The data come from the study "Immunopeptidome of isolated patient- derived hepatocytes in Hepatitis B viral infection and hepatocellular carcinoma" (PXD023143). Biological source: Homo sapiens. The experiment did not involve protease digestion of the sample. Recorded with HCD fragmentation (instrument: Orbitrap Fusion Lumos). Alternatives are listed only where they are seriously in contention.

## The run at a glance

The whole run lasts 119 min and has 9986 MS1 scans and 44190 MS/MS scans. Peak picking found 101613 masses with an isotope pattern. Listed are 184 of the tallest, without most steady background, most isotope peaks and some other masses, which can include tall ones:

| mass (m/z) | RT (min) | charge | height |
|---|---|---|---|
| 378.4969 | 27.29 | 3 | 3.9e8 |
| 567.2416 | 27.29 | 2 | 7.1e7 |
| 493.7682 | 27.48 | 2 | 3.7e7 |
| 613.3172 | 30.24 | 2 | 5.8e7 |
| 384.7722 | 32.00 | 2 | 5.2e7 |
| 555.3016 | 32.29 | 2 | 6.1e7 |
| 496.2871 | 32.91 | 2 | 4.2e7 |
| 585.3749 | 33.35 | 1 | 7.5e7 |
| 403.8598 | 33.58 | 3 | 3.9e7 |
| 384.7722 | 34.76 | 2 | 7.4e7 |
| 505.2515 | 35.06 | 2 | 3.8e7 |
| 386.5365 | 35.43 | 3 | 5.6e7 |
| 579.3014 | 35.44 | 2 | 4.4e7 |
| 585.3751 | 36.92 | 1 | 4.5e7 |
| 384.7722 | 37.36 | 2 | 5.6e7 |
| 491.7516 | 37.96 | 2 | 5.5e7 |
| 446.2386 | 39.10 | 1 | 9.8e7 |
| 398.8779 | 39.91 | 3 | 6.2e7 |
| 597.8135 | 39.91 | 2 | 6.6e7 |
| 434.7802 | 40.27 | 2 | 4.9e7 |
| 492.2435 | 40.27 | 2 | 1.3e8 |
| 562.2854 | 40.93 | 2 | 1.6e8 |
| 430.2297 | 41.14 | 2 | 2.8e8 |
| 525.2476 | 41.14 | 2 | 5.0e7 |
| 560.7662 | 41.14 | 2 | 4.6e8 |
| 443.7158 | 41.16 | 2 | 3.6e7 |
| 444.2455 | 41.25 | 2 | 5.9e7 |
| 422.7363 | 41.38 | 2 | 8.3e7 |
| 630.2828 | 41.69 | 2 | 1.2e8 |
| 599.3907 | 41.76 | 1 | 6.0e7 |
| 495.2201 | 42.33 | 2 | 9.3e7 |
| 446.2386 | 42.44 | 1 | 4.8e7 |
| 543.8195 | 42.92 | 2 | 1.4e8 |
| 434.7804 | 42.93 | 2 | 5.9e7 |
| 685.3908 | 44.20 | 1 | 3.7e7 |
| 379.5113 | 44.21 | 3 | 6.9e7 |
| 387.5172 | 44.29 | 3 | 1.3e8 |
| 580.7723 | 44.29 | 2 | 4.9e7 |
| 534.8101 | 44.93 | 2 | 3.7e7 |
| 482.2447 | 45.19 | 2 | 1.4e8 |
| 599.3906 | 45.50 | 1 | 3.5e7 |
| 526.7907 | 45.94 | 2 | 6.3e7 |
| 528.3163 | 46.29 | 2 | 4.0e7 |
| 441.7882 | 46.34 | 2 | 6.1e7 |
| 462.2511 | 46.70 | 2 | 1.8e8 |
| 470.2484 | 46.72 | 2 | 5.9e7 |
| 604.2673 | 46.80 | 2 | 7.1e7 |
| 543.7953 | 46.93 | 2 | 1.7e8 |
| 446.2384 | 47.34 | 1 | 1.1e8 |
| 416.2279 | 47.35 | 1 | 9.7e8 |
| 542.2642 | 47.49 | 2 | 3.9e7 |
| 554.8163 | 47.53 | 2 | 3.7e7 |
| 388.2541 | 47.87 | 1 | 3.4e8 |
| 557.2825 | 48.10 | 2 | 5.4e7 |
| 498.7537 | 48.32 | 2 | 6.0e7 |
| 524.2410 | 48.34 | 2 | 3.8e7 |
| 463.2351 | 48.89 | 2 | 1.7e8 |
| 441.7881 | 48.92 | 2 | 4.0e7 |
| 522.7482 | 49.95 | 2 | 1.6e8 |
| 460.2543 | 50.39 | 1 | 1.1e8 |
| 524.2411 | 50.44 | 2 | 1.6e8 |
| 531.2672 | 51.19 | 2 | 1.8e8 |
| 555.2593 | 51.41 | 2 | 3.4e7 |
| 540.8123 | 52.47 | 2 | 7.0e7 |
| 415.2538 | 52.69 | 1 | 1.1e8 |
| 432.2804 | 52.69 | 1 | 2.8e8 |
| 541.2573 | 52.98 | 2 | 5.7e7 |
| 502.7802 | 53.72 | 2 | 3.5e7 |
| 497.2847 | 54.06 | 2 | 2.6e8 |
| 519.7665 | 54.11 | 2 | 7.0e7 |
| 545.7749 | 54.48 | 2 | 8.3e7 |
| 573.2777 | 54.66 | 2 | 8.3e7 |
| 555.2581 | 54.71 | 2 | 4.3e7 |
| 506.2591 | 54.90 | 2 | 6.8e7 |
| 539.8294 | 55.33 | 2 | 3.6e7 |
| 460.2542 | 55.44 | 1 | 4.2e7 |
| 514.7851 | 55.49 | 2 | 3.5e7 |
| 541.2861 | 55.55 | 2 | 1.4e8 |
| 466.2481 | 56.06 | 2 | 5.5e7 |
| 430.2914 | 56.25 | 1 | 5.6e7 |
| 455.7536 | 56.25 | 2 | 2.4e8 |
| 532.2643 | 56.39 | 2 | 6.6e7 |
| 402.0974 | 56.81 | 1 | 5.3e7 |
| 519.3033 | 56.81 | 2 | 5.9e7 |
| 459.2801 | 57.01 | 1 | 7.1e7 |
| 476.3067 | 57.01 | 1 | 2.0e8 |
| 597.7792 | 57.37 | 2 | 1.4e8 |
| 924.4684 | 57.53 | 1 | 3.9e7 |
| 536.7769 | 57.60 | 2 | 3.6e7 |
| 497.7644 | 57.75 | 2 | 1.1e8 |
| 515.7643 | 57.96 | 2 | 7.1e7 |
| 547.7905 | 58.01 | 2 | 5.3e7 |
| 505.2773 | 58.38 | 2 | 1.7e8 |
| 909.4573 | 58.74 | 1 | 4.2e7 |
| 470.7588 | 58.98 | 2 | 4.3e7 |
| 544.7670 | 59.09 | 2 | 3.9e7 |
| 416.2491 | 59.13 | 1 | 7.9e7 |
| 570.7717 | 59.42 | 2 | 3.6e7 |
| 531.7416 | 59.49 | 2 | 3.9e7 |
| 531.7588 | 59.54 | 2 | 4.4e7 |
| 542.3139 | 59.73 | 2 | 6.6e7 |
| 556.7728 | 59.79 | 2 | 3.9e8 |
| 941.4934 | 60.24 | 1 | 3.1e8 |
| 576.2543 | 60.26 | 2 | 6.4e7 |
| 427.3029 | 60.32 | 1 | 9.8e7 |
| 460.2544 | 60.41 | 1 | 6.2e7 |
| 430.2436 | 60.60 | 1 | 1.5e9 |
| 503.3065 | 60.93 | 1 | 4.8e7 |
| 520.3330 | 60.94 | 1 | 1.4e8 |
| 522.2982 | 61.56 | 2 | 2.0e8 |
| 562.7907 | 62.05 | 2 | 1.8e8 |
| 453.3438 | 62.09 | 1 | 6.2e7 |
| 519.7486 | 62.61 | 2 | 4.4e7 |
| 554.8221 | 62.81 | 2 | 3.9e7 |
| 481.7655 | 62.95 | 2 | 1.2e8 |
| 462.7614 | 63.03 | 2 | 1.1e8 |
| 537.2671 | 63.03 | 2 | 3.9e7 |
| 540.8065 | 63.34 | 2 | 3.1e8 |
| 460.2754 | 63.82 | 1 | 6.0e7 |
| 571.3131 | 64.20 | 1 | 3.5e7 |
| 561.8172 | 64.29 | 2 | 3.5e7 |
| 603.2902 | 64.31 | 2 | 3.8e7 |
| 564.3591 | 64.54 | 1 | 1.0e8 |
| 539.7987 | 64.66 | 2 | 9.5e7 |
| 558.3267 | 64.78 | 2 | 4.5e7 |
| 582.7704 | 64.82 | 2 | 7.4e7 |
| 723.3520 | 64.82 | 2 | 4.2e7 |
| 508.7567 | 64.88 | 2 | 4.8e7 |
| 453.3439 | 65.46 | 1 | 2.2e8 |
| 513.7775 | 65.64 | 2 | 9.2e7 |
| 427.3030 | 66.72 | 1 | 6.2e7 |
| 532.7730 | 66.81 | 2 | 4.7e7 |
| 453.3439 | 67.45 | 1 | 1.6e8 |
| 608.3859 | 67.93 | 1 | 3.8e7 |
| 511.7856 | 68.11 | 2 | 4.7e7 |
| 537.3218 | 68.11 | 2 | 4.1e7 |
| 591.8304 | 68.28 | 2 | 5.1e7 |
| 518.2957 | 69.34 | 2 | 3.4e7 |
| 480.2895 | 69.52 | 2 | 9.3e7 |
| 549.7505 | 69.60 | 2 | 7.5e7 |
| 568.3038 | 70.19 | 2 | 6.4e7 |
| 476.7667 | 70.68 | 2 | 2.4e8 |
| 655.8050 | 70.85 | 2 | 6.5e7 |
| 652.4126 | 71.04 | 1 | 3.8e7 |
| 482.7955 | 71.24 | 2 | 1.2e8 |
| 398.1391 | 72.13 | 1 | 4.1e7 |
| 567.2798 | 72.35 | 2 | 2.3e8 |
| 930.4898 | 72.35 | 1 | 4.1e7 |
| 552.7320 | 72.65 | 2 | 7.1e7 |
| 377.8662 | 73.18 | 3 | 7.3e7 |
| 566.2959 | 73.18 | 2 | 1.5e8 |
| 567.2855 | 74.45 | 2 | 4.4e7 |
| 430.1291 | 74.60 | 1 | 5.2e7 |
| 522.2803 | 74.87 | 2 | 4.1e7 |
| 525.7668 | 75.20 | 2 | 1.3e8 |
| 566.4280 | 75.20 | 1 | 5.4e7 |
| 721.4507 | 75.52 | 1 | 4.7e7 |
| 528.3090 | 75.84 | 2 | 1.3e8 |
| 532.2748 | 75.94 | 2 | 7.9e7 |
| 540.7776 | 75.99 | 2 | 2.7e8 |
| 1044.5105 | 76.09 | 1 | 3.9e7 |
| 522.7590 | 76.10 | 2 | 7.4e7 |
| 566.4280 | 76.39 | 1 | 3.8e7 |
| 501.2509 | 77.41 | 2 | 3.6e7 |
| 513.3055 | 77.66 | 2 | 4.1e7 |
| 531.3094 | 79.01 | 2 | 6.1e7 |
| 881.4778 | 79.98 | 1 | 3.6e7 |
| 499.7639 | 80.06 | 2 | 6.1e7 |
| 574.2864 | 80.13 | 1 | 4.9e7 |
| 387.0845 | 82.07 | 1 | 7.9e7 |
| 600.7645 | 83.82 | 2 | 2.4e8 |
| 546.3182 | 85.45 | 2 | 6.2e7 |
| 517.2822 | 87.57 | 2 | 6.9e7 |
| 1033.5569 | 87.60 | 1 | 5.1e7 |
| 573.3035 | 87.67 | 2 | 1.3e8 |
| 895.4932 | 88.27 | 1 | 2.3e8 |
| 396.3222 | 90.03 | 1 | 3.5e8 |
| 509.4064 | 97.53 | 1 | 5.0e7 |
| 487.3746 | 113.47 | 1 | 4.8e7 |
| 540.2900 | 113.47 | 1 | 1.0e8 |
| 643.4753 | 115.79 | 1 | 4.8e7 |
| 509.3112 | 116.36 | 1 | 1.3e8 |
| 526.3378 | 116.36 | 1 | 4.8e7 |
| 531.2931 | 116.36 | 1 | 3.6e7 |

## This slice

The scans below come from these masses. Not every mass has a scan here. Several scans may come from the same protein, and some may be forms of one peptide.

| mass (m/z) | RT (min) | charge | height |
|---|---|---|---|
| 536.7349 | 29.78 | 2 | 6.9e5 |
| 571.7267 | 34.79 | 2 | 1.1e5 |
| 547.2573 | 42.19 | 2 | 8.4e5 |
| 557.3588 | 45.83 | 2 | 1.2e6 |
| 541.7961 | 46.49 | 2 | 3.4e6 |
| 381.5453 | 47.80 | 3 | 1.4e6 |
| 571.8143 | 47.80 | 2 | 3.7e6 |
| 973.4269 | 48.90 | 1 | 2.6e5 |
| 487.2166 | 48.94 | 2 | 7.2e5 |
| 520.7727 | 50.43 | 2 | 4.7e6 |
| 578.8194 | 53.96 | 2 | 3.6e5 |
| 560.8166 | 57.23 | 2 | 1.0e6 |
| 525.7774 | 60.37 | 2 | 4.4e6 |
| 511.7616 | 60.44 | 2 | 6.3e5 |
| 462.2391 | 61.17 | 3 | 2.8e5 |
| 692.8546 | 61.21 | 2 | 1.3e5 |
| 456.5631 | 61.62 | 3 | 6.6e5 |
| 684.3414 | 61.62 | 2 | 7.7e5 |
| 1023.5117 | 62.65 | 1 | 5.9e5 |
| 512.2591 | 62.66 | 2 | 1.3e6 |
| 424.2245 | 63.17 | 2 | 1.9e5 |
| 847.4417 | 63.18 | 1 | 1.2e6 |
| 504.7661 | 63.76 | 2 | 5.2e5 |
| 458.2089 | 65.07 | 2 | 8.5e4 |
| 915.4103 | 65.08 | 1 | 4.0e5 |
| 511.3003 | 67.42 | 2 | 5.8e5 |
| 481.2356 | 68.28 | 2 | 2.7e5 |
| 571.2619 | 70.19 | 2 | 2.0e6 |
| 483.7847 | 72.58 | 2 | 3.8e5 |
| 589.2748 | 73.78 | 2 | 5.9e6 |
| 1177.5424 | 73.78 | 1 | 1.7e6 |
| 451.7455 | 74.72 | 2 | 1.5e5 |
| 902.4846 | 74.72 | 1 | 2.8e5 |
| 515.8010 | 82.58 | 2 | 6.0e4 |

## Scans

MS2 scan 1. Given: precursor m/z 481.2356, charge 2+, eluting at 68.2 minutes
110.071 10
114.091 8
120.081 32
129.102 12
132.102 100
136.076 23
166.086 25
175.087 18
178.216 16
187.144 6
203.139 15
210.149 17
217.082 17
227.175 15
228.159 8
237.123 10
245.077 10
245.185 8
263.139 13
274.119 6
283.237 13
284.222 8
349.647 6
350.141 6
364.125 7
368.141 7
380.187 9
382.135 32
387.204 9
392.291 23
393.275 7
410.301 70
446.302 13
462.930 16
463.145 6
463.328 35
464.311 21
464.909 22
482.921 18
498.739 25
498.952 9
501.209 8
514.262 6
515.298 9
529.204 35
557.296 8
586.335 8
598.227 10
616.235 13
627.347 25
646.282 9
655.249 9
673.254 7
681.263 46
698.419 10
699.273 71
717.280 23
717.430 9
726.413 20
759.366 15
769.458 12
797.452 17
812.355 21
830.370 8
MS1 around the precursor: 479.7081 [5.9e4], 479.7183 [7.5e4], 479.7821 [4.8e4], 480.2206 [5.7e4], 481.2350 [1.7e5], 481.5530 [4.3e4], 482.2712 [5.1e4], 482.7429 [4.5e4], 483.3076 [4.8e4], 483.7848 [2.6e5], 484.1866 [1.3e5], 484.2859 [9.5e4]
Best candidate: DEHFSTLL
Confidence: confident, 99%
Close rivals: none found
Fragment matches:
| m/z | ion |
|---|---|
| 132.102 | y1 |
| 245.185 | y2 |
| 245.077 | b2 |
| 382.135 | b3 |
| 529.204 | b4 |
| 616.235 | b5 |
| 717.280 | b6 |
| 830.370 | b7 |
| 114.091 | y1-H2O |
| 227.175 | y2-H2O |
| 364.125 | b3-H2O |
| 598.227 | b5-H2O |
| 699.273 | b6-H2O |
| 350.141 | b6-H2O 2+ |
| 812.355 | b7-H2O |
| 217.082 | a2 |
| 501.209 | a4 |
| 110.071 | imm. H |
| 120.081 | imm. F |

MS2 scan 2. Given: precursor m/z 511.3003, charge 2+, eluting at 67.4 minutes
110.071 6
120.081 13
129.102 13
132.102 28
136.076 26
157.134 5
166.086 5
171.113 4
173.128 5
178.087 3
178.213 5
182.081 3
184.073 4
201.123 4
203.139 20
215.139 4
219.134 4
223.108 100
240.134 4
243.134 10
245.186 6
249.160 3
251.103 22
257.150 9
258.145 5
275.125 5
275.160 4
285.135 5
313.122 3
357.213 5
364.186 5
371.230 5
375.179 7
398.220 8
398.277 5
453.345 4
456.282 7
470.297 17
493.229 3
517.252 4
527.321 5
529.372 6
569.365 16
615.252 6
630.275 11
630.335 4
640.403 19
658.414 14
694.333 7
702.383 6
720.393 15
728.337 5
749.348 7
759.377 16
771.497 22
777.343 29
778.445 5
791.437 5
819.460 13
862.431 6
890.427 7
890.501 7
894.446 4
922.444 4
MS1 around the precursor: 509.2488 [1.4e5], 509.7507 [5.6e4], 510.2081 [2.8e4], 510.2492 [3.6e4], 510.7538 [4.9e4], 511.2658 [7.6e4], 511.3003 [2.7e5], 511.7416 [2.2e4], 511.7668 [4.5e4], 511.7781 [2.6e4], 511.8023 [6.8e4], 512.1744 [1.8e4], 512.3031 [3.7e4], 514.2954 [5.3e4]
Best candidate: SYLEKVVAI
Confidence: confident, 99%
Close rivals: none found
Fragment matches:
| m/z | ion |
|---|---|
| 132.102 | y1 |
| 203.139 | y2 |
| 529.372 | y5 |
| 658.414 | y6 |
| 771.497 | y7 |
| 251.103 | b2 |
| 364.186 | b3 |
| 493.229 | b4 |
| 720.393 | b6 |
| 819.460 | b7 |
| 890.501 | b8 |
| 640.403 | y6-H2O |
| 702.383 | b6-H2O |
| 223.108 | a2 |
| 171.113 | int. VA |
| 215.139 | int. LE-CO |
| 240.134 | int. EK-H2O |
| 243.134 | int. LE |
| 258.145 | int. EK |
| 357.213 | int. EKV |
| 371.230 | int. LEK |
| 398.277 | int. KVVA |
| 456.282 | int. EKVV |
| 470.297 | int. LEKV |
| 136.076 | imm. Y |

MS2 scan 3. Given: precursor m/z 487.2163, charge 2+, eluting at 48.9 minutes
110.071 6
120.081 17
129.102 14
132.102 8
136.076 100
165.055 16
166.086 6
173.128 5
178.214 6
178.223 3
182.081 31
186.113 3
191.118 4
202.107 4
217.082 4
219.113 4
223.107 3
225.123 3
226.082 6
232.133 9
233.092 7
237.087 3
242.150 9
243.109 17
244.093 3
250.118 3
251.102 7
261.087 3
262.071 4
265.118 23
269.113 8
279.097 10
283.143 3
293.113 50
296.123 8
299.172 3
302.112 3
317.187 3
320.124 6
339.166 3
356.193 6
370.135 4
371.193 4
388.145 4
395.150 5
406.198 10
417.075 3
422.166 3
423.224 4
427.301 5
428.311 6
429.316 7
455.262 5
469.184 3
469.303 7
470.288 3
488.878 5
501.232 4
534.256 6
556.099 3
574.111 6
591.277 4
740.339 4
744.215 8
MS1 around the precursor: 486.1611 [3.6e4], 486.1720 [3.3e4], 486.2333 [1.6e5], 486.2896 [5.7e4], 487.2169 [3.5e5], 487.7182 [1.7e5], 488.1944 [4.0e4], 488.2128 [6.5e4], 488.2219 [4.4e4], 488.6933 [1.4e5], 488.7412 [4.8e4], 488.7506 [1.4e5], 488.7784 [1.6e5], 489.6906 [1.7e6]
Best candidate: YELQGSNY
Confidence: probable, 95%
Close rivals: none found
Fragment matches:
| m/z | ion |
|---|---|
| 182.081 | y1 |
| 296.123 | y2 |
| 293.113 | b2 |
| 406.198 | b3 |
| 534.256 | b4 |
| 591.277 | b5 |
| 279.097 | y2-NH3 |
| 422.166 | y4-H2O |
| 265.118 | a2 |
| 242.150 | int. LQ |
| 299.172 | int. LQG |
| 371.193 | int. ELQ |
| 136.076 | imm. Y |

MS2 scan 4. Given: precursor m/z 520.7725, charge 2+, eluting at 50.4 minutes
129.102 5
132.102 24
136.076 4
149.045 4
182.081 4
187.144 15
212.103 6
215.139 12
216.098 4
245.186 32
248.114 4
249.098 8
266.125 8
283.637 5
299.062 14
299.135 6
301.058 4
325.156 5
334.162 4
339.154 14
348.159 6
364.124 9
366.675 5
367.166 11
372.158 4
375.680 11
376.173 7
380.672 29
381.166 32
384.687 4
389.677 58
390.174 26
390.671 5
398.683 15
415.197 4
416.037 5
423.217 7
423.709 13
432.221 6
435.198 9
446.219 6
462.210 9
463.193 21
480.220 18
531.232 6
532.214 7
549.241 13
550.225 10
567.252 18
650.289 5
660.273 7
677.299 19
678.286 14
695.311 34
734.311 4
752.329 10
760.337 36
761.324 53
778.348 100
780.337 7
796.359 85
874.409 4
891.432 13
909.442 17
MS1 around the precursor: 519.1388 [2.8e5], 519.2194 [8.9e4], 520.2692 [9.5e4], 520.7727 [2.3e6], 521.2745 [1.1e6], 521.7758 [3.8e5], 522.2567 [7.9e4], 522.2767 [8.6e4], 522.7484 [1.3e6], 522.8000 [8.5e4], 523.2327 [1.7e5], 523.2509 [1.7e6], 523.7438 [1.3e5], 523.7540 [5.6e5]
Best candidate: QHDVSQTLL
Confidence: confident, 99%
Close rivals: none found
Fragment matches:
| m/z | ion |
|---|---|
| 132.102 | y1 |
| 245.186 | y2 |
| 266.125 | b2 |
| 480.220 | b4 |
| 567.252 | b5 |
| 695.311 | b6 |
| 348.159 | b6 2+ |
| 796.359 | b7 |
| 398.683 | b7 2+ |
| 909.442 | b8 |
| 248.114 | b2-H2O |
| 249.098 | b2-NH3 |
| 364.124 | b3-NH3 |
| 462.210 | b4-H2O |
| 463.193 | b4-NH3 |
| 549.241 | b5-H2O |
| 550.225 | b5-NH3 |
| 677.299 | b6-H2O |
| 678.286 | b6-NH3 |
| 339.154 | b6-H2O 2+ |
| 778.348 | b7-H2O |
| 389.677 | b7-H2O 2+ |
| 891.432 | b8-H2O |
| 446.219 | b8-H2O 2+ |
| 187.144 | int. TL-CO |
| 215.139 | int. TL |
| 216.098 | int. SQ |

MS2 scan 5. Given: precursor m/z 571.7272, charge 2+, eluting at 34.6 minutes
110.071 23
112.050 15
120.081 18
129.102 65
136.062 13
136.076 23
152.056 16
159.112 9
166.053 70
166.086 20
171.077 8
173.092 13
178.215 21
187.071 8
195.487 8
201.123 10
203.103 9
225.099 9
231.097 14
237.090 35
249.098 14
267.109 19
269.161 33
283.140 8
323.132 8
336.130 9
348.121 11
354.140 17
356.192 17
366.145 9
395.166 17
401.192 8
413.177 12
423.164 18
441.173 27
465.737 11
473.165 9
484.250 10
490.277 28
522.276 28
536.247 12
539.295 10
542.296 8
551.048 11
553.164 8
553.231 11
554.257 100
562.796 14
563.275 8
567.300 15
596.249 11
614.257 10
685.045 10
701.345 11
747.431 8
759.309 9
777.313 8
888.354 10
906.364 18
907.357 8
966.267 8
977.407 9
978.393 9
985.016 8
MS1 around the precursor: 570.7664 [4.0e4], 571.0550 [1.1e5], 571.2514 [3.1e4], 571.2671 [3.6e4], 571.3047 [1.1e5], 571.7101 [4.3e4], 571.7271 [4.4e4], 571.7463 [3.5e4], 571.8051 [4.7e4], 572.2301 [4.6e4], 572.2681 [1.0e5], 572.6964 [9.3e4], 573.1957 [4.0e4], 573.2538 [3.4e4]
Best candidate: EHSPYYEAM(ox)
Confidence: confident, 99%
Close rivals: none found
Fragment matches:
| m/z | ion |
|---|---|
| 166.053 | y1 |
| 237.090 | y2 |
| 267.109 | b2 |
| 354.140 | b3 |
| 614.257 | b5 |
| 777.313 | b6 |
| 906.364 | b7 |
| 977.407 | b8 |
| 173.092 | y2-CH4SO |
| 348.121 | y3-H2O |
| 249.098 | b2-H2O |
| 336.130 | b3-H2O |
| 596.249 | b5-H2O |
| 759.309 | b6-H2O |
| 888.354 | b7-H2O |
| 553.231 | int. PYYE |
| 110.071 | imm. H |
| 136.076 | imm. Y |

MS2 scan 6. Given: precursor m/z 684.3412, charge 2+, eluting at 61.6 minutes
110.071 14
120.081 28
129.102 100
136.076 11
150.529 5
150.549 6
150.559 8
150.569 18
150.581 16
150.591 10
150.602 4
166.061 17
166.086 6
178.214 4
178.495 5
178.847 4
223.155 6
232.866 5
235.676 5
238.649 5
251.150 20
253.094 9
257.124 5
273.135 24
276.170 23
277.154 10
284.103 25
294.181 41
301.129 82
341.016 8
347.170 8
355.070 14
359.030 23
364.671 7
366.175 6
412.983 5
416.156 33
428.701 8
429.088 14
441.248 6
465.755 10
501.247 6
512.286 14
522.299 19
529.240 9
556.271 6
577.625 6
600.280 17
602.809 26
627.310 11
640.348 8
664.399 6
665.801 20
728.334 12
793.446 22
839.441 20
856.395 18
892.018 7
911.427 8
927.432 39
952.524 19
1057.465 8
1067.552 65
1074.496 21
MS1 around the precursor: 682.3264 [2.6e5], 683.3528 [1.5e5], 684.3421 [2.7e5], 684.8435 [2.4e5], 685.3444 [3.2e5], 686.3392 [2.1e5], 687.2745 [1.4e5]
Best candidate: YHDIAQQAFKF
Confidence: confident, 99%
Close rivals: none found
Fragment matches:
| m/z | ion |
|---|---|
| 166.086 | y1 |
| 294.181 | y2 |
| 441.248 | y3 |
| 512.286 | y4 |
| 640.348 | y5 |
| 839.441 | y7 |
| 952.524 | y8 |
| 1067.552 | y9 |
| 602.809 | y10 2+ |
| 301.129 | b2 |
| 416.156 | b3 |
| 529.240 | b4 |
| 600.280 | b5 |
| 728.334 | b6 |
| 364.671 | b6 2+ |
| 856.395 | b7 |
| 428.701 | b7 2+ |
| 927.432 | b8 |
| 1074.496 | b9 |
| 276.170 | y2-H2O |
| 277.154 | y2-NH3 |
| 1057.465 | b9-NH3 |
| 273.135 | a2 |
| 501.247 | a4 |
| 253.094 | int. HD |
| 257.124 | int. QQ |
| 347.170 | int. QAF |
| 366.175 | int. HDI |
| 110.071 | imm. H |
| 120.081 | imm. F |
| 136.076 | imm. Y |

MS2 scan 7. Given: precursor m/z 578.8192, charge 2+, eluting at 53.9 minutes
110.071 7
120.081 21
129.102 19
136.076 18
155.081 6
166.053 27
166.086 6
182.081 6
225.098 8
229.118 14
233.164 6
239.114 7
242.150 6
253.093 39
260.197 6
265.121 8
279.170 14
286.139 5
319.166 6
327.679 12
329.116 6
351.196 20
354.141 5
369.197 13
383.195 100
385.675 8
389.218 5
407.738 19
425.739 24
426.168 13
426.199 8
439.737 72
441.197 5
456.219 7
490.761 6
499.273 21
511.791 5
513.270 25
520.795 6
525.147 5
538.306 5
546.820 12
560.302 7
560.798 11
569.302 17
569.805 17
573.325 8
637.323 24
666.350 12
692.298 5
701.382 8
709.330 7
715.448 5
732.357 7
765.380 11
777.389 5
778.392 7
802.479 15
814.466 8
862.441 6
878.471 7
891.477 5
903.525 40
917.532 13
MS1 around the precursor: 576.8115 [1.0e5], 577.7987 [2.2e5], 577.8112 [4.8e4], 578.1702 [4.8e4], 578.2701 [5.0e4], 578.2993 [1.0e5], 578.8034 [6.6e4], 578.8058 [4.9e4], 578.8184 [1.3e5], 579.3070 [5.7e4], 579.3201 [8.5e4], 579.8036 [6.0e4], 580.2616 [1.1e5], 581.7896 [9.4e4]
Best candidate: VRM(ox)PHQLFI
Confidence: likely, 65%
Close rivals: none found
Fragment matches:
| m/z | ion |
|---|---|
| 279.170 | y2 |
| 637.323 | b5 |
| 319.166 | b5 2+ |
| 765.380 | b6 |
| 383.195 | b6 2+ |
| 878.471 | b7 |
| 439.737 | b7 2+ |
| 513.270 | b8 2+ |
| 573.325 | b5-CH4SO |
| 701.382 | b6-CH4SO |
| 814.466 | b7-CH4SO |
| 546.820 | parent-CH4SO 2+ |
| 389.218 | int. QLF |
| 110.071 | imm. H |
| 120.081 | imm. F |
Probably co-isolated: DHTSSRLNLL, 2+, precursor 578.31. Ions: b2 253.093, b3 354.141, y6 715.448, y7 802.479, y8 903.525

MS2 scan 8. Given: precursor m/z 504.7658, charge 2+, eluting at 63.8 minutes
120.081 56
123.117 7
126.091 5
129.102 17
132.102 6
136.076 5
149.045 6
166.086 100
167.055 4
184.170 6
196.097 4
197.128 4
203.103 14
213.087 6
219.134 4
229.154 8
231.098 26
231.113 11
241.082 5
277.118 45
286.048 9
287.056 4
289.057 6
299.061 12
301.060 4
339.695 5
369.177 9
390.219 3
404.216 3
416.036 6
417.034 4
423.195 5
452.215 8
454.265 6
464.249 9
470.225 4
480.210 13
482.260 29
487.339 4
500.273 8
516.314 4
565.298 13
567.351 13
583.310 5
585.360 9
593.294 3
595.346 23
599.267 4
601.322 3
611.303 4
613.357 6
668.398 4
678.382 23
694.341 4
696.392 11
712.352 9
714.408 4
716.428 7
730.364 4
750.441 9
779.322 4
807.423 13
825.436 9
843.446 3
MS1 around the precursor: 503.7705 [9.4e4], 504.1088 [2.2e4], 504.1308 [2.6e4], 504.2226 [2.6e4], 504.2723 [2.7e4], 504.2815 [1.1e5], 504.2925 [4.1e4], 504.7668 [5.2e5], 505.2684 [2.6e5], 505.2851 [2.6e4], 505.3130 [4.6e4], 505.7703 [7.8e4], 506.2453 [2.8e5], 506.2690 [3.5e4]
Best candidate: EEKILTEF
Confidence: confident, 99%
Close rivals: none found
Fragment matches:
| m/z | ion |
|---|---|
| 166.086 | y1 |
| 750.441 | y6 |
| 500.273 | b4 |
| 613.357 | b5 |
| 714.408 | b6 |
| 843.446 | b7 |
| 277.118 | y2-H2O |
| 241.082 | b2-H2O |
| 369.177 | b3-H2O |
| 482.260 | b4-H2O |
| 595.346 | b5-H2O |
| 696.392 | b6-H2O |
| 825.436 | b7-H2O |
| 231.098 | a2 |
| 585.360 | a5 |
| 120.081 | imm. F |

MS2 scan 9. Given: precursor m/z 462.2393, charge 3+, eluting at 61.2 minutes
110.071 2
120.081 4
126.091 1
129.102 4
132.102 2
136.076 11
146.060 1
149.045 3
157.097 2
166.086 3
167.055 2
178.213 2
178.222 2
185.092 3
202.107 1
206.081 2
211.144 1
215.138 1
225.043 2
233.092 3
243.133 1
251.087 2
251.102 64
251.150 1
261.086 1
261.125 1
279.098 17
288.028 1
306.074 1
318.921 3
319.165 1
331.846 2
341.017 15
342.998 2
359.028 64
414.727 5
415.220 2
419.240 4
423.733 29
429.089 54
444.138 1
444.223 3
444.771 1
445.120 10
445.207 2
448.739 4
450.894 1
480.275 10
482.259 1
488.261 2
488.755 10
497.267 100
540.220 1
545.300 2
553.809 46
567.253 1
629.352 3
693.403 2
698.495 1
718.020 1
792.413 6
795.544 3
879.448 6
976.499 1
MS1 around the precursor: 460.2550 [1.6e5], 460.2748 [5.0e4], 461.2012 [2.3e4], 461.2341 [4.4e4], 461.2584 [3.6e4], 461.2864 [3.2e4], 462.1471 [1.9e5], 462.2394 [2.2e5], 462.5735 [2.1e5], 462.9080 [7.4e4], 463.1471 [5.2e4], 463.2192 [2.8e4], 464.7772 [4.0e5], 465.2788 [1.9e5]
Best candidate: DYLPSYARPRF
Confidence: confident, 99%
Close rivals: none found
Fragment matches:
| m/z | ion |
|---|---|
| 166.086 | y1 |
| 419.240 | y3 |
| 448.739 | y7 2+ |
| 497.267 | y8 2+ |
| 331.846 | y8 3+ |
| 553.809 | y9 2+ |
| 279.098 | b2 |
| 629.352 | y5-NH3 |
| 792.413 | y6-NH3 |
| 879.448 | y7-NH3 |
| 976.499 | y8-NH3 |
| 488.261 | y8-H2O 2+ |
| 488.755 | y8-NH3 2+ |
| 545.300 | y9-NH3 2+ |
| 261.086 | b2-H2O |
| 251.102 | a2 |
| 157.097 | int. PS-CO |
| 185.092 | int. PS |
| 211.144 | int. LP |
| 120.081 | imm. F |
| 136.076 | imm. Y |

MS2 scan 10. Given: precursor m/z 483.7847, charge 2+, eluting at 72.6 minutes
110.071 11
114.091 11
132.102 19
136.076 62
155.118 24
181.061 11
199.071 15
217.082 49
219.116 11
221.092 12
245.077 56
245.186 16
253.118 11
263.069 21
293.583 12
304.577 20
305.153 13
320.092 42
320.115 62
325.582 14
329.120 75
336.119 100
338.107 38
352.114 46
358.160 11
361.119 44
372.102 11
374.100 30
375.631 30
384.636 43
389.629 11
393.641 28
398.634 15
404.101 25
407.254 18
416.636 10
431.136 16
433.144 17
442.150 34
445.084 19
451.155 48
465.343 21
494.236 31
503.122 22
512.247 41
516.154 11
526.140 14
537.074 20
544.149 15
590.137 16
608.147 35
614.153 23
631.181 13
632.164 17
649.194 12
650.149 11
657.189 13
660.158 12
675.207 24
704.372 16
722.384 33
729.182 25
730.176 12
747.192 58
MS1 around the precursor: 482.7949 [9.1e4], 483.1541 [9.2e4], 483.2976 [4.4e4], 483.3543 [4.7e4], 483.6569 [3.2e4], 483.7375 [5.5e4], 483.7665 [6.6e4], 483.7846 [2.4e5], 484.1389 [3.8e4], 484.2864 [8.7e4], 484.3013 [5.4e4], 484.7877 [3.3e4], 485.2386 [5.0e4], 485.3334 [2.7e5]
Best candidate: SHTSVPLLL
Confidence: probable, 90%
Close rivals: none found
Fragment matches:
| m/z | ion |
|---|---|
| 132.102 | y1 |
| 245.186 | y2 |
| 512.247 | b5 |
| 305.153 | b6 2+ |
| 722.384 | b7 |
| 114.091 | y1-H2O |
| 494.236 | b5-H2O |
| 704.372 | b7-H2O |
| 110.071 | imm. H |

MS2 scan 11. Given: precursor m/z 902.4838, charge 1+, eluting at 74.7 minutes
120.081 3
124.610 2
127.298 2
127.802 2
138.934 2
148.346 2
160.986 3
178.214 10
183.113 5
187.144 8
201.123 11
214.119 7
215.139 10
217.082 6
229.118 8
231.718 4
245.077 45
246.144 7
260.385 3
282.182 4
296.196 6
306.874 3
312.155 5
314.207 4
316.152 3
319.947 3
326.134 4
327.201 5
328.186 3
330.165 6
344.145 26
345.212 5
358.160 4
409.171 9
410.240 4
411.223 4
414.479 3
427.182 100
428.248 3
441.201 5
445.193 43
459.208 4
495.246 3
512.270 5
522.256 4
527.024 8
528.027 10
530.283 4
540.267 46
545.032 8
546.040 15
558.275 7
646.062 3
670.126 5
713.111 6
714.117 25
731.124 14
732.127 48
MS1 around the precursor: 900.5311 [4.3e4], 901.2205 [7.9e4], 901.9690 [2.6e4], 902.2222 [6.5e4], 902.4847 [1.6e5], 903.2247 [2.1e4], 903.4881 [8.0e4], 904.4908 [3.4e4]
Best candidate: DEVTIVNI
Confidence: probable, 90%
Close rivals: none found
Fragment matches:
| m/z | ion |
|---|---|
| 246.144 | y2 |
| 345.212 | y3 |
| 245.077 | b2 |
| 344.145 | b3 |
| 445.193 | b4 |
| 558.275 | b5 |
| 327.201 | y3-H2O |
| 427.182 | b4-H2O |
| 540.267 | b5-H2O |
| 217.082 | a2 |
| 316.152 | a3 |
| 530.283 | a5 |
| 183.113 | int. VT-H2O |
| 187.144 | int. TI-CO |
| 201.123 | int. VT |
| 214.119 | int. VN |
| 215.139 | int. TI |
| 229.118 | int. EV |
| 296.196 | int. VTI-H2O |
| 312.155 | int. EVT-H2O |
| 314.207 | int. VTI |
| 330.165 | int. EVT |
| 428.248 | int. TIVN |

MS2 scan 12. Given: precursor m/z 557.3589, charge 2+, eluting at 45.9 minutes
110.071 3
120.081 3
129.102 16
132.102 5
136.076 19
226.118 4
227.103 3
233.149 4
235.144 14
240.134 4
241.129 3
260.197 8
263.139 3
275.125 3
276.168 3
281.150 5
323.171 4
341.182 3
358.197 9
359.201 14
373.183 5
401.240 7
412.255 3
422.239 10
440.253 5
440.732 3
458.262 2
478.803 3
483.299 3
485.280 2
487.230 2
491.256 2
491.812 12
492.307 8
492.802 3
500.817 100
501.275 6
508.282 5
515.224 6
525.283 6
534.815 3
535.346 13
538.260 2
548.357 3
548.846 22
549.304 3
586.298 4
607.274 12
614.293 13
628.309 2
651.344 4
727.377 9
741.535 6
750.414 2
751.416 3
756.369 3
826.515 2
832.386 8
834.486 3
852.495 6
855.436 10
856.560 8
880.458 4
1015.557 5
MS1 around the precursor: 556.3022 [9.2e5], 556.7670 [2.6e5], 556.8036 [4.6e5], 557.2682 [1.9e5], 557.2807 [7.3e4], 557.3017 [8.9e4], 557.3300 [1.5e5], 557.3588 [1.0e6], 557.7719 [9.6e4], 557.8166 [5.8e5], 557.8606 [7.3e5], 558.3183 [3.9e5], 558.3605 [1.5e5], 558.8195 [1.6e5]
Best candidate: TRDKVLIRI
Confidence: confident, 99%
Close rivals: none found
Fragment matches:
| m/z | ion |
|---|---|
| 132.102 | y1 |
| 741.535 | y6 |
| 856.560 | y7 |
| 373.183 | b3 |
| 501.275 | b4 |
| 826.515 | b7 |
| 491.812 | b8 2+ |
| 241.129 | b2-NH3 |
| 483.299 | b8-NH3 2+ |
| 548.357 | parent-H2O 2+ |
| 548.846 | parent-NH3 2+ |

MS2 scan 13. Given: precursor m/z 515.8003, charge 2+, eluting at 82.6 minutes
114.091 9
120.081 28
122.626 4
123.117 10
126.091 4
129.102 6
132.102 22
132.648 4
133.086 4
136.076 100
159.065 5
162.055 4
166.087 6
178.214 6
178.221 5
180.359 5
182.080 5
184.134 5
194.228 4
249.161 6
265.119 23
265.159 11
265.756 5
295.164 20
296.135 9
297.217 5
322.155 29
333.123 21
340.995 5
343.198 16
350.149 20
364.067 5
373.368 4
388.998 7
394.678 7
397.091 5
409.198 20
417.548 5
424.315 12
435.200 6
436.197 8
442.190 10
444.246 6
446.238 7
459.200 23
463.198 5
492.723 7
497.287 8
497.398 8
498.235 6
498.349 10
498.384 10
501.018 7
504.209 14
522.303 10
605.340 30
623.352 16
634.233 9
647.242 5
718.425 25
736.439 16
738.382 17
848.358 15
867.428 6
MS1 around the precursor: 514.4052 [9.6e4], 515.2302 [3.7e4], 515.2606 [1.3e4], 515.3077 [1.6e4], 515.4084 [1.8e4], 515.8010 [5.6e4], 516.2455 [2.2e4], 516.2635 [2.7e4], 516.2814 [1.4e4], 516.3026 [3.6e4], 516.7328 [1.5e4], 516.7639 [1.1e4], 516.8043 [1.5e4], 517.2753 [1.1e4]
Best candidate: SHALLTLYI
Confidence: confident, 99%
Close rivals: none found
Fragment matches:
| m/z | ion |
|---|---|
| 132.102 | y1 |
| 295.164 | y2 |
| 296.135 | b3 |
| 522.303 | b5 |
| 623.352 | b6 |
| 736.439 | b7 |
| 114.091 | y1-H2O |
| 605.340 | b6-H2O |
| 718.425 | b7-H2O |
| 136.076 | imm. Y |

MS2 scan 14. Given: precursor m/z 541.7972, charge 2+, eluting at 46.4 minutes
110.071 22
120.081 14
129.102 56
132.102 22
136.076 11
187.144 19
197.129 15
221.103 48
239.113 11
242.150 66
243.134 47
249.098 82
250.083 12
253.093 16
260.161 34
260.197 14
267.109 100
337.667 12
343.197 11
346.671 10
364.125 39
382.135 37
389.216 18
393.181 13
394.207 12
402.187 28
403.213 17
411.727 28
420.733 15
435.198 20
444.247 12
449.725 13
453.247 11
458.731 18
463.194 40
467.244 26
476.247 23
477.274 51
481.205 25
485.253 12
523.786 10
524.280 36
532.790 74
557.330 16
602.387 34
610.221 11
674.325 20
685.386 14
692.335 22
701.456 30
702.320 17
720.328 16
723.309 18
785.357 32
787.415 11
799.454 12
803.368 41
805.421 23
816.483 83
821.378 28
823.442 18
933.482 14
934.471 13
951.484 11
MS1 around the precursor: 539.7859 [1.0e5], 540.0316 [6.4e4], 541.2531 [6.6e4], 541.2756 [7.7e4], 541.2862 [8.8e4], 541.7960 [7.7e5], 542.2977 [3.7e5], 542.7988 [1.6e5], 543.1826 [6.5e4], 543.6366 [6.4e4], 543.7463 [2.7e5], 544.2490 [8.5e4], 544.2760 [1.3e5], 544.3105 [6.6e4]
Best candidate: EHDVKTLQL
Confidence: confident, 99%
Close rivals: none found
Fragment matches:
| m/z | ion |
|---|---|
| 132.102 | y1 |
| 260.161 | y2 |
| 602.387 | y5 |
| 701.456 | y6 |
| 816.483 | y7 |
| 477.274 | y8 2+ |
| 267.109 | b2 |
| 382.135 | b3 |
| 481.205 | b4 |
| 951.484 | b8 |
| 476.247 | b8 2+ |
| 242.150 | y2-H2O |
| 243.134 | y2-NH3 |
| 799.454 | y7-NH3 |
| 249.098 | b2-H2O |
| 364.125 | b3-H2O |
| 463.194 | b4-H2O |
| 692.335 | b6-H2O |
| 346.671 | b6-H2O 2+ |
| 805.421 | b7-H2O |
| 403.213 | b7-H2O 2+ |
| 933.482 | b8-H2O |
| 934.471 | b8-NH3 |
| 467.244 | b8-H2O 2+ |
| 239.113 | a2 |
| 532.790 | parent-H2O 2+ |
| 253.093 | int. HD |
| 343.197 | int. DVK |
| 444.247 | int. DVKT |
| 110.071 | imm. H |

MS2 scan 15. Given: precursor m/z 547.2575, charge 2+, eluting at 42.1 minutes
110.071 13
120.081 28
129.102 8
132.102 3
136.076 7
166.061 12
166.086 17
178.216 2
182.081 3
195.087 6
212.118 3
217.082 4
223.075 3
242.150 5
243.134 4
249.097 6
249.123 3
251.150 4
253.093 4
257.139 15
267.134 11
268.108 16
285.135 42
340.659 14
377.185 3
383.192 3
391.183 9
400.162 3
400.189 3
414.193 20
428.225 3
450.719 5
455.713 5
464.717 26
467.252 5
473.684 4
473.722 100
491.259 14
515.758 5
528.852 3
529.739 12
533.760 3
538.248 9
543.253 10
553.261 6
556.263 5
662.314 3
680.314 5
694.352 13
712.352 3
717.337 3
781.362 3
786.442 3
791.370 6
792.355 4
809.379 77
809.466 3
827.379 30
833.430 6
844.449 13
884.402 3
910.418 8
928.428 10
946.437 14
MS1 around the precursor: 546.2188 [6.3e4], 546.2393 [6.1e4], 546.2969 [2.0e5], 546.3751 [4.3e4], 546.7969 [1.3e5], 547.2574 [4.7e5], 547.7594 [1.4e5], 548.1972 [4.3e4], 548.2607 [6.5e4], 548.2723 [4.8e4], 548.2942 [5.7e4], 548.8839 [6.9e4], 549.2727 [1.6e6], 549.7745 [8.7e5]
Best candidate: FHDRVGDTF
Confidence: confident, 99%
Close rivals: none found
Fragment matches:
| m/z | ion |
|---|---|
| 166.086 | y1 |
| 267.134 | y2 |
| 538.248 | y5 |
| 694.352 | y6 |
| 809.379 | y7 |
| 946.437 | y8 |
| 473.722 | y8 2+ |
| 285.135 | b2 |
| 400.162 | b3 |
| 556.263 | b4 |
| 712.352 | b6 |
| 827.379 | b7 |
| 414.193 | b7 2+ |
| 928.428 | b8 |
| 464.717 | b8 2+ |
| 249.123 | y2-H2O |
| 791.370 | y7-H2O |
| 792.355 | y7-NH3 |
| 910.418 | b8-H2O |
| 455.713 | b8-H2O 2+ |
| 257.139 | a2 |
| 217.082 | int. DT |
| 253.093 | int. HD |
| 428.225 | int. DRVG |
| 110.071 | imm. H |
| 120.081 | imm. F |

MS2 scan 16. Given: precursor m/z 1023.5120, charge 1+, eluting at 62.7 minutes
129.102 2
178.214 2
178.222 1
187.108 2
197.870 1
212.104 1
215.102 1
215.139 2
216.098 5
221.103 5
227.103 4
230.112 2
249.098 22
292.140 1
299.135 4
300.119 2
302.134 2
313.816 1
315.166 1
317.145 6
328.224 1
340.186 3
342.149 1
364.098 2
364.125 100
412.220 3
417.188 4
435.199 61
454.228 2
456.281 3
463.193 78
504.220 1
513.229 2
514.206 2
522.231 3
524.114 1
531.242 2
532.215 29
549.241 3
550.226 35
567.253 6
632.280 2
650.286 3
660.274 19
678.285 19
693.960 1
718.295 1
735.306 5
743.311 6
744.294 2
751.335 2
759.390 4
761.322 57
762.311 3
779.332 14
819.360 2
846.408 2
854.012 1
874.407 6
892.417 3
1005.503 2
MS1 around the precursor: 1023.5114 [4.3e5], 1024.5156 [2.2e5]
Compared with scan 4, this peptide measures about 17.03 Da lighter. Moved by the same mass: that scan's b2 to 249.098, b4 to 463.193, b5 to 550.226, b6 to 678.285, b7 to 779.332.
Best candidate: (pyro)-QHDVSQTLL
Confidence: confident, 99%
Close rivals: none found
Fragment matches:
| m/z | ion |
|---|---|
| 249.098 | b2 |
| 364.125 | b3 |
| 463.193 | b4 |
| 550.226 | b5 |
| 678.285 | b6 |
| 779.332 | b7 |
| 892.417 | b8 |
| 328.224 | y3-H2O |
| 456.281 | y4-H2O |
| 532.215 | b5-H2O |
| 660.274 | b6-H2O |
| 761.322 | b7-H2O |
| 762.311 | b7-NH3 |
| 874.407 | b8-H2O |
| 221.103 | a2 |
| 435.199 | a4 |
| 522.231 | a5 |
| 650.286 | a6 |
| 751.335 | a7 |
| 1005.503 | parent-H2O |
| 187.108 | int. VS |
| 212.104 | int. QT-H2O |
| 215.102 | int. DV |
| 215.139 | int. TL |
| 216.098 | int. SQ |
| 230.112 | int. QT |
| 299.135 | int. SQT-H2O |
| 302.134 | int. DVS |
| 315.166 | int. VSQ |
| 317.145 | int. SQT |

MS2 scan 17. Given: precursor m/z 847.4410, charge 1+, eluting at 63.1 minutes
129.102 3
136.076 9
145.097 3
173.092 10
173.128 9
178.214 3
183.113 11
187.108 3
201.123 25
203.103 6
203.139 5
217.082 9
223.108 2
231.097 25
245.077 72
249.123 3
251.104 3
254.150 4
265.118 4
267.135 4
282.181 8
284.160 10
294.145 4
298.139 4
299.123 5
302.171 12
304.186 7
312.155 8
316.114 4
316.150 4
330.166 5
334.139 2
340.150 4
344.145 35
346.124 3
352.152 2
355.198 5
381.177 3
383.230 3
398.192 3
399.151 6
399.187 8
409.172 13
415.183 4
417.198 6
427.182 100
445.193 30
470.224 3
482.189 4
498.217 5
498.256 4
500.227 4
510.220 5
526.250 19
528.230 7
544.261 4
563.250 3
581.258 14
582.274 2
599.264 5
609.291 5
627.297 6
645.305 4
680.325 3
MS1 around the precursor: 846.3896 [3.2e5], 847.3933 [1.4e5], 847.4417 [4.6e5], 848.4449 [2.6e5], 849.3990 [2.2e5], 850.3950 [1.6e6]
Best candidate: DEVTVTIA
Confidence: probable, 90%
Close rivals: none found
Fragment matches:
| m/z | ion |
|---|---|
| 203.139 | y2 |
| 304.186 | y3 |
| 245.077 | b2 |
| 344.145 | b3 |
| 445.193 | b4 |
| 544.261 | b5 |
| 645.305 | b6 |
| 427.182 | b4-H2O |
| 526.250 | b5-H2O |
| 627.297 | b6-H2O |
| 217.082 | a2 |
| 316.150 | a3 |
| 417.198 | a4 |
| 173.128 | int. VT-CO |
| 183.113 | int. VT-H2O |
| 201.123 | int. VT |
| 284.160 | int. TVT-H2O |
| 302.171 | int. TVT |
| 312.155 | int. EVT-H2O |
| 330.166 | int. EVT |

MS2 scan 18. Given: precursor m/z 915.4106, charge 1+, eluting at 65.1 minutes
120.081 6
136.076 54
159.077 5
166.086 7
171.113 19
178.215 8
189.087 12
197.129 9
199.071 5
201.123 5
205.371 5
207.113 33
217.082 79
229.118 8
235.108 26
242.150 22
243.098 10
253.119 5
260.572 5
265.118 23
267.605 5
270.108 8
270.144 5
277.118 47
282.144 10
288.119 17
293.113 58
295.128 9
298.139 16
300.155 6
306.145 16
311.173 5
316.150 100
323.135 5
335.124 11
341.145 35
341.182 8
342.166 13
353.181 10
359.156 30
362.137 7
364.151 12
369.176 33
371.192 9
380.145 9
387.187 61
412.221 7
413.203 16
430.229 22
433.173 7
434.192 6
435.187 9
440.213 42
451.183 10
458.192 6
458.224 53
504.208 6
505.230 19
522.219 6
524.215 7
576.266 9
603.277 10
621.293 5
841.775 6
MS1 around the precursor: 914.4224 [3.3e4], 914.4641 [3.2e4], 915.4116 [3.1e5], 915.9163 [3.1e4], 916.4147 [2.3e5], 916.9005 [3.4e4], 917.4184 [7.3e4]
Best candidate: SEVAAYEF
Confidence: confident, 99%
Close rivals: none found
Fragment matches:
| m/z | ion |
|---|---|
| 166.086 | y1 |
| 295.128 | y2 |
| 458.192 | y3 |
| 217.082 | b2 |
| 316.150 | b3 |
| 387.187 | b4 |
| 458.224 | b5 |
| 621.293 | b6 |
| 277.118 | y2-H2O |
| 369.176 | b4-H2O |
| 440.213 | b5-H2O |
| 603.277 | b6-H2O |
| 189.087 | a2 |
| 430.229 | a5 |
| 171.113 | int. VA |
| 201.123 | int. EV-CO |
| 207.113 | int. AY-CO |
| 229.118 | int. EV |
| 235.108 | int. AY |
| 242.150 | int. VAA |
| 265.118 | int. YE-CO |
| 282.144 | int. EVA-H2O |
| 293.113 | int. YE |
| 300.155 | int. EVA |
| 306.145 | int. AAY |
| 364.151 | int. AYE |
| 371.192 | int. EVAA |
| 435.187 | int. AAYE |
| 120.081 | imm. F |
| 136.076 | imm. Y |

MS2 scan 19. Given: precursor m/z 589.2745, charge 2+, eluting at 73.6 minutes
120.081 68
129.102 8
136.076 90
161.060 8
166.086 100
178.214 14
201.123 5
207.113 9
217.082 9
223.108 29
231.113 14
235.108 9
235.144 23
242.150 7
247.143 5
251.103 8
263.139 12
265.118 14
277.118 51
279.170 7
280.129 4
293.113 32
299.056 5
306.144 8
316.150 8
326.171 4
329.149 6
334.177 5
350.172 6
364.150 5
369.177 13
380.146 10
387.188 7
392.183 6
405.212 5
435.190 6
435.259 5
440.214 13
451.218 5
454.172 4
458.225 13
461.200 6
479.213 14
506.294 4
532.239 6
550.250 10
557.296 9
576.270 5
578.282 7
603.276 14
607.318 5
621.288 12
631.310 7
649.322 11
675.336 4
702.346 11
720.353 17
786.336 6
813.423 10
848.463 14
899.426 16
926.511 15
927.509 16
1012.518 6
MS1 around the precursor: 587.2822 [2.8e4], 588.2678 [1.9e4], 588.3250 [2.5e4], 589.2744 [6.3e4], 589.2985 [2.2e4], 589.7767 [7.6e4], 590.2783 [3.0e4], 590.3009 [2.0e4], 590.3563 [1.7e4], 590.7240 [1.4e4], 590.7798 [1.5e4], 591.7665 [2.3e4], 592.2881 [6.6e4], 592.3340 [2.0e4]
Against scan 18, the neutral mass is about 262.13 Da heavier. Recurring here: scan 18's y1. Shifted by that mass: scan 18's b2 to 479.213 (b4 here), b3 to 578.282 (b5 here), b4 to 649.322 (b6 here), b5 to 720.353 (b7 here).
Best candidate: VYSEVAAYEF
Confidence: confident, 99%
Close rivals: none found
Fragment matches:
| m/z | ion |
|---|---|
| 166.086 | y1 |
| 263.139 | b2 |
| 350.172 | b3 |
| 479.213 | b4 |
| 578.282 | b5 |
| 649.322 | b6 |
| 720.353 | b7 |
| 277.118 | y2-H2O |
| 461.200 | b4-H2O |
| 631.310 | b6-H2O |
| 702.346 | b7-H2O |
| 235.144 | a2 |
| 451.218 | a4 |
| 207.113 | int. AY-CO |
| 217.082 | int. SE |
| 223.108 | int. YS-CO |
| 235.108 | int. AY |
| 242.150 | int. VAA |
| 251.103 | int. YS |
| 265.118 | int. YE-CO |
| 293.113 | int. YE |
| 306.144 | int. AAY |
| 316.150 | int. SEV |
| 364.150 | int. AYE |
| 380.146 | int. YSE |
| 387.188 | int. SEVA |
| 405.212 | int. VAAY |
| 435.190 | int. AAYE |
| 120.081 | imm. F |
| 136.076 | imm. Y |

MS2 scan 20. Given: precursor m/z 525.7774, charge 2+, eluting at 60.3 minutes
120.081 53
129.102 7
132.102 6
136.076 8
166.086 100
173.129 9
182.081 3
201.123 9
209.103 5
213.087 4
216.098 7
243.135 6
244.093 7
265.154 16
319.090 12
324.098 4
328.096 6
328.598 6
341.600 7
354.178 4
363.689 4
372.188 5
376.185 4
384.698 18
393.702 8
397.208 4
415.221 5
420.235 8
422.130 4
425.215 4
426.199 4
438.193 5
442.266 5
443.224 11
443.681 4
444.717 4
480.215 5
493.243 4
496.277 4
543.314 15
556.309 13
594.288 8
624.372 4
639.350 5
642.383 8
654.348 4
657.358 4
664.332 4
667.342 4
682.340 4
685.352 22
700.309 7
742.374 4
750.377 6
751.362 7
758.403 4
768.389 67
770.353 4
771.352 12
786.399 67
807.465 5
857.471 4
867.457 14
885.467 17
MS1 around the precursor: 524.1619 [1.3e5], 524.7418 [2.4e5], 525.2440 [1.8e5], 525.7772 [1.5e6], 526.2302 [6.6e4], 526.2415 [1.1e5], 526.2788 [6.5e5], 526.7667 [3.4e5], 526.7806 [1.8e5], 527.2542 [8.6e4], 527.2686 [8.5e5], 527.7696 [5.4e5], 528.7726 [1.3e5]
Best candidate: NEKALETVF
Confidence: confident, 99%
Close rivals: none found
Fragment matches:
| m/z | ion |
|---|---|
| 166.086 | y1 |
| 265.154 | y2 |
| 807.465 | y7 |
| 244.093 | b2 |
| 372.188 | b3 |
| 443.224 | b4 |
| 556.309 | b5 |
| 685.352 | b6 |
| 786.399 | b7 |
| 393.702 | b7 2+ |
| 885.467 | b8 |
| 354.178 | b3-H2O |
| 425.215 | b4-H2O |
| 426.199 | b4-NH3 |
| 667.342 | b6-H2O |
| 768.389 | b7-H2O |
| 384.698 | b7-H2O 2+ |
| 867.457 | b8-H2O |
| 216.098 | a2 |
| 657.358 | a6 |
| 758.403 | a7 |
| 857.471 | a8 |
| 173.129 | int. TV-CO |
| 201.123 | int. TV |
| 243.135 | int. LE |
| 415.221 | int. ALET |
| 442.266 | int. EKAL |
| 120.081 | imm. F |

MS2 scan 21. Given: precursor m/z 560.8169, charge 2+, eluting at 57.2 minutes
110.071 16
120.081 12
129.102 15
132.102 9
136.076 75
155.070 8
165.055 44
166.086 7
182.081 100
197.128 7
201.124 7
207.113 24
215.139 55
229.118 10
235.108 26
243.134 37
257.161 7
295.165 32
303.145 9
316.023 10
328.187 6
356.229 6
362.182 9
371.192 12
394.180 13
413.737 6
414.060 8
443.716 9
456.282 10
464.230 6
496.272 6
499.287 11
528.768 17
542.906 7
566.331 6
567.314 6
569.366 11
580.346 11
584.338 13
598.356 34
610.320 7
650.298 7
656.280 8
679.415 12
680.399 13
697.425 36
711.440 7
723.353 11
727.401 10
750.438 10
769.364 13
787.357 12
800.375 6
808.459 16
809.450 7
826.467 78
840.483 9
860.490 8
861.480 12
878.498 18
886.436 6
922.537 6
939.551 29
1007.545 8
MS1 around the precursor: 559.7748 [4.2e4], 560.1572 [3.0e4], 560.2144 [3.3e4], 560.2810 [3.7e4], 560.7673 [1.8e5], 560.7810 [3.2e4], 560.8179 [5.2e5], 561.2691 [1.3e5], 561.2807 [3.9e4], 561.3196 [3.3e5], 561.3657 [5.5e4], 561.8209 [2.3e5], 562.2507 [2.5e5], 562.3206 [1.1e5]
Best candidate: LEQKVVELY
Confidence: confident, 99%
Close rivals: none found
Fragment matches:
| m/z | ion |
|---|---|
| 182.081 | y1 |
| 295.165 | y2 |
| 750.438 | y6 |
| 878.498 | y7 |
| 1007.545 | y8 |
| 243.134 | b2 |
| 371.192 | b3 |
| 499.287 | b4 |
| 598.356 | b5 |
| 697.425 | b6 |
| 826.467 | b7 |
| 413.737 | b7 2+ |
| 939.551 | b8 |
| 860.490 | y7-H2O |
| 580.346 | b5-H2O |
| 679.415 | b6-H2O |
| 680.399 | b6-NH3 |
| 808.459 | b7-H2O |
| 215.139 | a2 |
| 201.124 | int. VE-CO |
| 229.118 | int. VE |
| 257.161 | int. QK |
| 328.187 | int. VVE |
| 356.229 | int. QKV |
| 456.282 | int. KVVE |
| 136.076 | imm. Y |

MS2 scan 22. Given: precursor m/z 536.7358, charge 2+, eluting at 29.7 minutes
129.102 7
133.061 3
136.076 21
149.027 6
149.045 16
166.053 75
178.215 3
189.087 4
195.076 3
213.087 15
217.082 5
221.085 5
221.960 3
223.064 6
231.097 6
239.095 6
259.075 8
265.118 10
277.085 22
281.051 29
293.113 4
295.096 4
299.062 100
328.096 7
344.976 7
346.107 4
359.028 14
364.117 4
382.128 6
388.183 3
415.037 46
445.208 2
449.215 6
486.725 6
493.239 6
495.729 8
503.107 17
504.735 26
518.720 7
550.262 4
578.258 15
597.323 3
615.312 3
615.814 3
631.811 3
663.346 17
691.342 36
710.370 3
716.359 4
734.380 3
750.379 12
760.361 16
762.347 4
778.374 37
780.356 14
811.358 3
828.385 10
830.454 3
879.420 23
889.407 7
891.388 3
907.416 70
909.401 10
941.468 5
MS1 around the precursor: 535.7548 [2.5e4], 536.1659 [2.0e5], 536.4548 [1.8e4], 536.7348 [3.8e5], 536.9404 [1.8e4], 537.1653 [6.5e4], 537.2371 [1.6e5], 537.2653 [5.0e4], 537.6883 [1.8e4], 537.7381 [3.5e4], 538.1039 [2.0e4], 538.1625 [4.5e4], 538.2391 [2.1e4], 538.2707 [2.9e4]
Best candidate: YERELSEM(ox)
Confidence: confident, 99%
Close rivals: none found
Fragment matches:
| m/z | ion |
|---|---|
| 166.053 | y1 |
| 295.096 | y2 |
| 382.128 | y3 |
| 780.356 | y6 |
| 909.401 | y7 |
| 293.113 | b2 |
| 449.215 | b3 |
| 578.258 | b4 |
| 691.342 | b5 |
| 778.374 | b6 |
| 907.416 | b7 |
| 231.097 | y2-CH4SO |
| 277.085 | y2-H2O |
| 364.117 | y3-H2O |
| 716.359 | y6-CH4SO |
| 762.347 | y6-H2O |
| 891.388 | y7-H2O |
| 760.361 | b6-H2O |
| 889.407 | b7-H2O |
| 445.208 | b7-H2O 2+ |
| 265.118 | a2 |
| 550.262 | a4 |
| 663.346 | a5 |
| 750.379 | a6 |
| 879.420 | a7 |
| 504.735 | parent-CH4SO 2+ |
| 189.087 | int. SE-CO |
| 217.082 | int. SE |
| 136.076 | imm. Y |

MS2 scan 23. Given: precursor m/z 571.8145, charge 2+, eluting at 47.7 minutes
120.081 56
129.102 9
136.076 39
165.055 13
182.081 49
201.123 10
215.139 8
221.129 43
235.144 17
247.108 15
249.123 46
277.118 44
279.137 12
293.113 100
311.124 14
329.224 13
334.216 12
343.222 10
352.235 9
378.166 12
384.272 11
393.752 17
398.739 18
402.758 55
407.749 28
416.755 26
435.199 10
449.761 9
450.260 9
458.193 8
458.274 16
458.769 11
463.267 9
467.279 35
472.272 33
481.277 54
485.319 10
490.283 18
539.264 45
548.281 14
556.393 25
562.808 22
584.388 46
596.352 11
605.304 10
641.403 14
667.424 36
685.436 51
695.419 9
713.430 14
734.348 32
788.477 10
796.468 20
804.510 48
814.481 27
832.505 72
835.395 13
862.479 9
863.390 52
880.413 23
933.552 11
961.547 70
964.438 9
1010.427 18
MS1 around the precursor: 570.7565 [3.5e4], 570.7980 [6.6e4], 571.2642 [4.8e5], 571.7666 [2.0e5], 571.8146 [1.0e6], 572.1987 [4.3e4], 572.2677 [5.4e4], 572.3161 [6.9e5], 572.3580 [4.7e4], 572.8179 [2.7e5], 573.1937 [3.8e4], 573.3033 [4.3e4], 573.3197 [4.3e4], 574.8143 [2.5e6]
Best candidate: RVKTVTFEY
Confidence: confident, 99%
Close rivals: none found
Fragment matches:
| m/z | ion |
|---|---|
| 182.081 | y1 |
| 311.124 | y2 |
| 458.193 | y3 |
| 384.272 | b3 |
| 485.319 | b4 |
| 584.388 | b5 |
| 685.436 | b6 |
| 343.222 | b6 2+ |
| 832.505 | b7 |
| 416.755 | b7 2+ |
| 961.547 | b8 |
| 481.277 | b8 2+ |
| 293.113 | y2-H2O |
| 667.424 | b6-H2O |
| 334.216 | b6-H2O 2+ |
| 407.749 | b7-H2O 2+ |
| 472.272 | b8-H2O 2+ |
| 556.393 | a5 |
| 804.510 | a7 |
| 933.552 | a8 |
| 562.808 | parent-H2O 2+ |
| 201.123 | int. TV |
| 221.129 | int. TF-CO |
| 249.123 | int. TF |
| 277.118 | int. FE |
| 378.166 | int. TFE |
| 120.081 | imm. F |
| 136.076 | imm. Y |
Probably co-isolated: YRDIGEEM(ox)L, 2+, precursor 571.26. Ions: y2 279.137, b3 435.199, b4 548.281, b5 605.304, b6 734.348, b7 863.390, b8 1010.427

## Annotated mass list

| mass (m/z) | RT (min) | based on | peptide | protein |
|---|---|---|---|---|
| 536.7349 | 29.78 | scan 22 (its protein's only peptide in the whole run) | YERELSEM(ox) | UBTF (rests on one peptide) |
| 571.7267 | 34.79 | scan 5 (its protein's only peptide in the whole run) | EHSPYYEAM(ox) | TRAP1 (rests on one peptide) |
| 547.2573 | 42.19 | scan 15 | FHDRVGDTF | SLC27A2 |
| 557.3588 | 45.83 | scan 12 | TRDKVLIRI | ANXA2 (or a close relative) |
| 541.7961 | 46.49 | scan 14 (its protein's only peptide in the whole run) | EHDVKTLQL | ELF2 (rests on one peptide) |
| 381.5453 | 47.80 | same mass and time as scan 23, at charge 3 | RVKTVTFEY | ALDH1L1 |
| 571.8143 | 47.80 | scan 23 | RVKTVTFEY | ALDH1L1 |
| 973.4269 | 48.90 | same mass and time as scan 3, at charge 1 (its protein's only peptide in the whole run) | YELQGSNY | CFHR3 (or a close relative) (rests on one peptide) |
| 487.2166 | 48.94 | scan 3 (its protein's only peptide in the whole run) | YELQGSNY | CFHR3 (or a close relative) (rests on one peptide) |
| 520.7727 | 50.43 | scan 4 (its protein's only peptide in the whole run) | QHDVSQTLL | SRBD1 (rests on one peptide) |
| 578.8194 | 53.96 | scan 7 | VRM(ox)PHQLFI (uncertain) | ALDH1L1, if the peptide is right |
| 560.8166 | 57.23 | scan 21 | LEQKVVELY | TASL |
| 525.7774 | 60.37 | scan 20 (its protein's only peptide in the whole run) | NEKALETVF | RBMXL1 (rests on one peptide) |
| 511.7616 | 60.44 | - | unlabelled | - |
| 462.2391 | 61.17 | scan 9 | DYLPSYARPRF | SLC27A2 |
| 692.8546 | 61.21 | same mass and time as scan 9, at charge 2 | DYLPSYARPRF | SLC27A2 |
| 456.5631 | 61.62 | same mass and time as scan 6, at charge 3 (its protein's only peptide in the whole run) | YHDIAQQAFKF | EIF3A (rests on one peptide) |
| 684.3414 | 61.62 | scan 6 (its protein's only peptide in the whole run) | YHDIAQQAFKF | EIF3A (rests on one peptide) |
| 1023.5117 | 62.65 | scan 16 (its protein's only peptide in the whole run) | (pyro)-QHDVSQTLL | SRBD1 (rests on one peptide) |
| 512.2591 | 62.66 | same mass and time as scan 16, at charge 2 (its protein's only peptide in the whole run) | (pyro)-QHDVSQTLL | SRBD1 (rests on one peptide) |
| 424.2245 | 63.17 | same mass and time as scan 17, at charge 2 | DEVTVTIA | CARD8 |
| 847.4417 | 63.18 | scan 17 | DEVTVTIA | CARD8 |
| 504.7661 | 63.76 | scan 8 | EEKILTEF | CHD8 |
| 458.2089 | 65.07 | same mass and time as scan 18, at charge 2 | SEVAAYEF | DRG1 |
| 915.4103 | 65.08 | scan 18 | SEVAAYEF | DRG1 |
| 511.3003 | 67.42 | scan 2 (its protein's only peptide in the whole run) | SYLEKVVAI | ABI2 (rests on one peptide) |
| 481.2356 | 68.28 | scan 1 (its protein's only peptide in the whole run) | DEHFSTLL | CHLSN (rests on one peptide) |
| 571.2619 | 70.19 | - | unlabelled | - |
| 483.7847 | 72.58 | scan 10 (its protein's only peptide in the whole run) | SHTSVPLLL | ST6GALNAC3 (or a close relative) (rests on one peptide) |
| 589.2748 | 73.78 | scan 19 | VYSEVAAYEF | DRG1 |
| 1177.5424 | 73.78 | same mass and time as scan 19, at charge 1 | VYSEVAAYEF | DRG1 |
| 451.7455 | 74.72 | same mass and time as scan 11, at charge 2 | DEVTIVNI | ANXA2 (or a close relative) |
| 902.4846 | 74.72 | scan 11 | DEVTIVNI | ANXA2 (or a close relative) |
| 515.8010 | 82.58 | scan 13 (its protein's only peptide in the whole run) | SHALLTLYI | KIF12 (rests on one peptide) |

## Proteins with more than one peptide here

- Scans 9 and 15: 2 peptides of Long-chain fatty acid transport protein 2 (SLC27A2, O14975). These scans cover residues 477-485 and 548-558 of its 620 residues.
- Scans 11 and 12: 2 peptides of Annexin A2 (ANXA2, P07355). These scans cover residues 52-59 and 283-291 of its 339 residues. Each could also come from a close relative.
- Scans 18 and 19: 2 peptides of Developmentally-regulated GTP-binding protein 1 (DRG1, Q9Y295). These scans cover residues 87-96 of its 367 residues.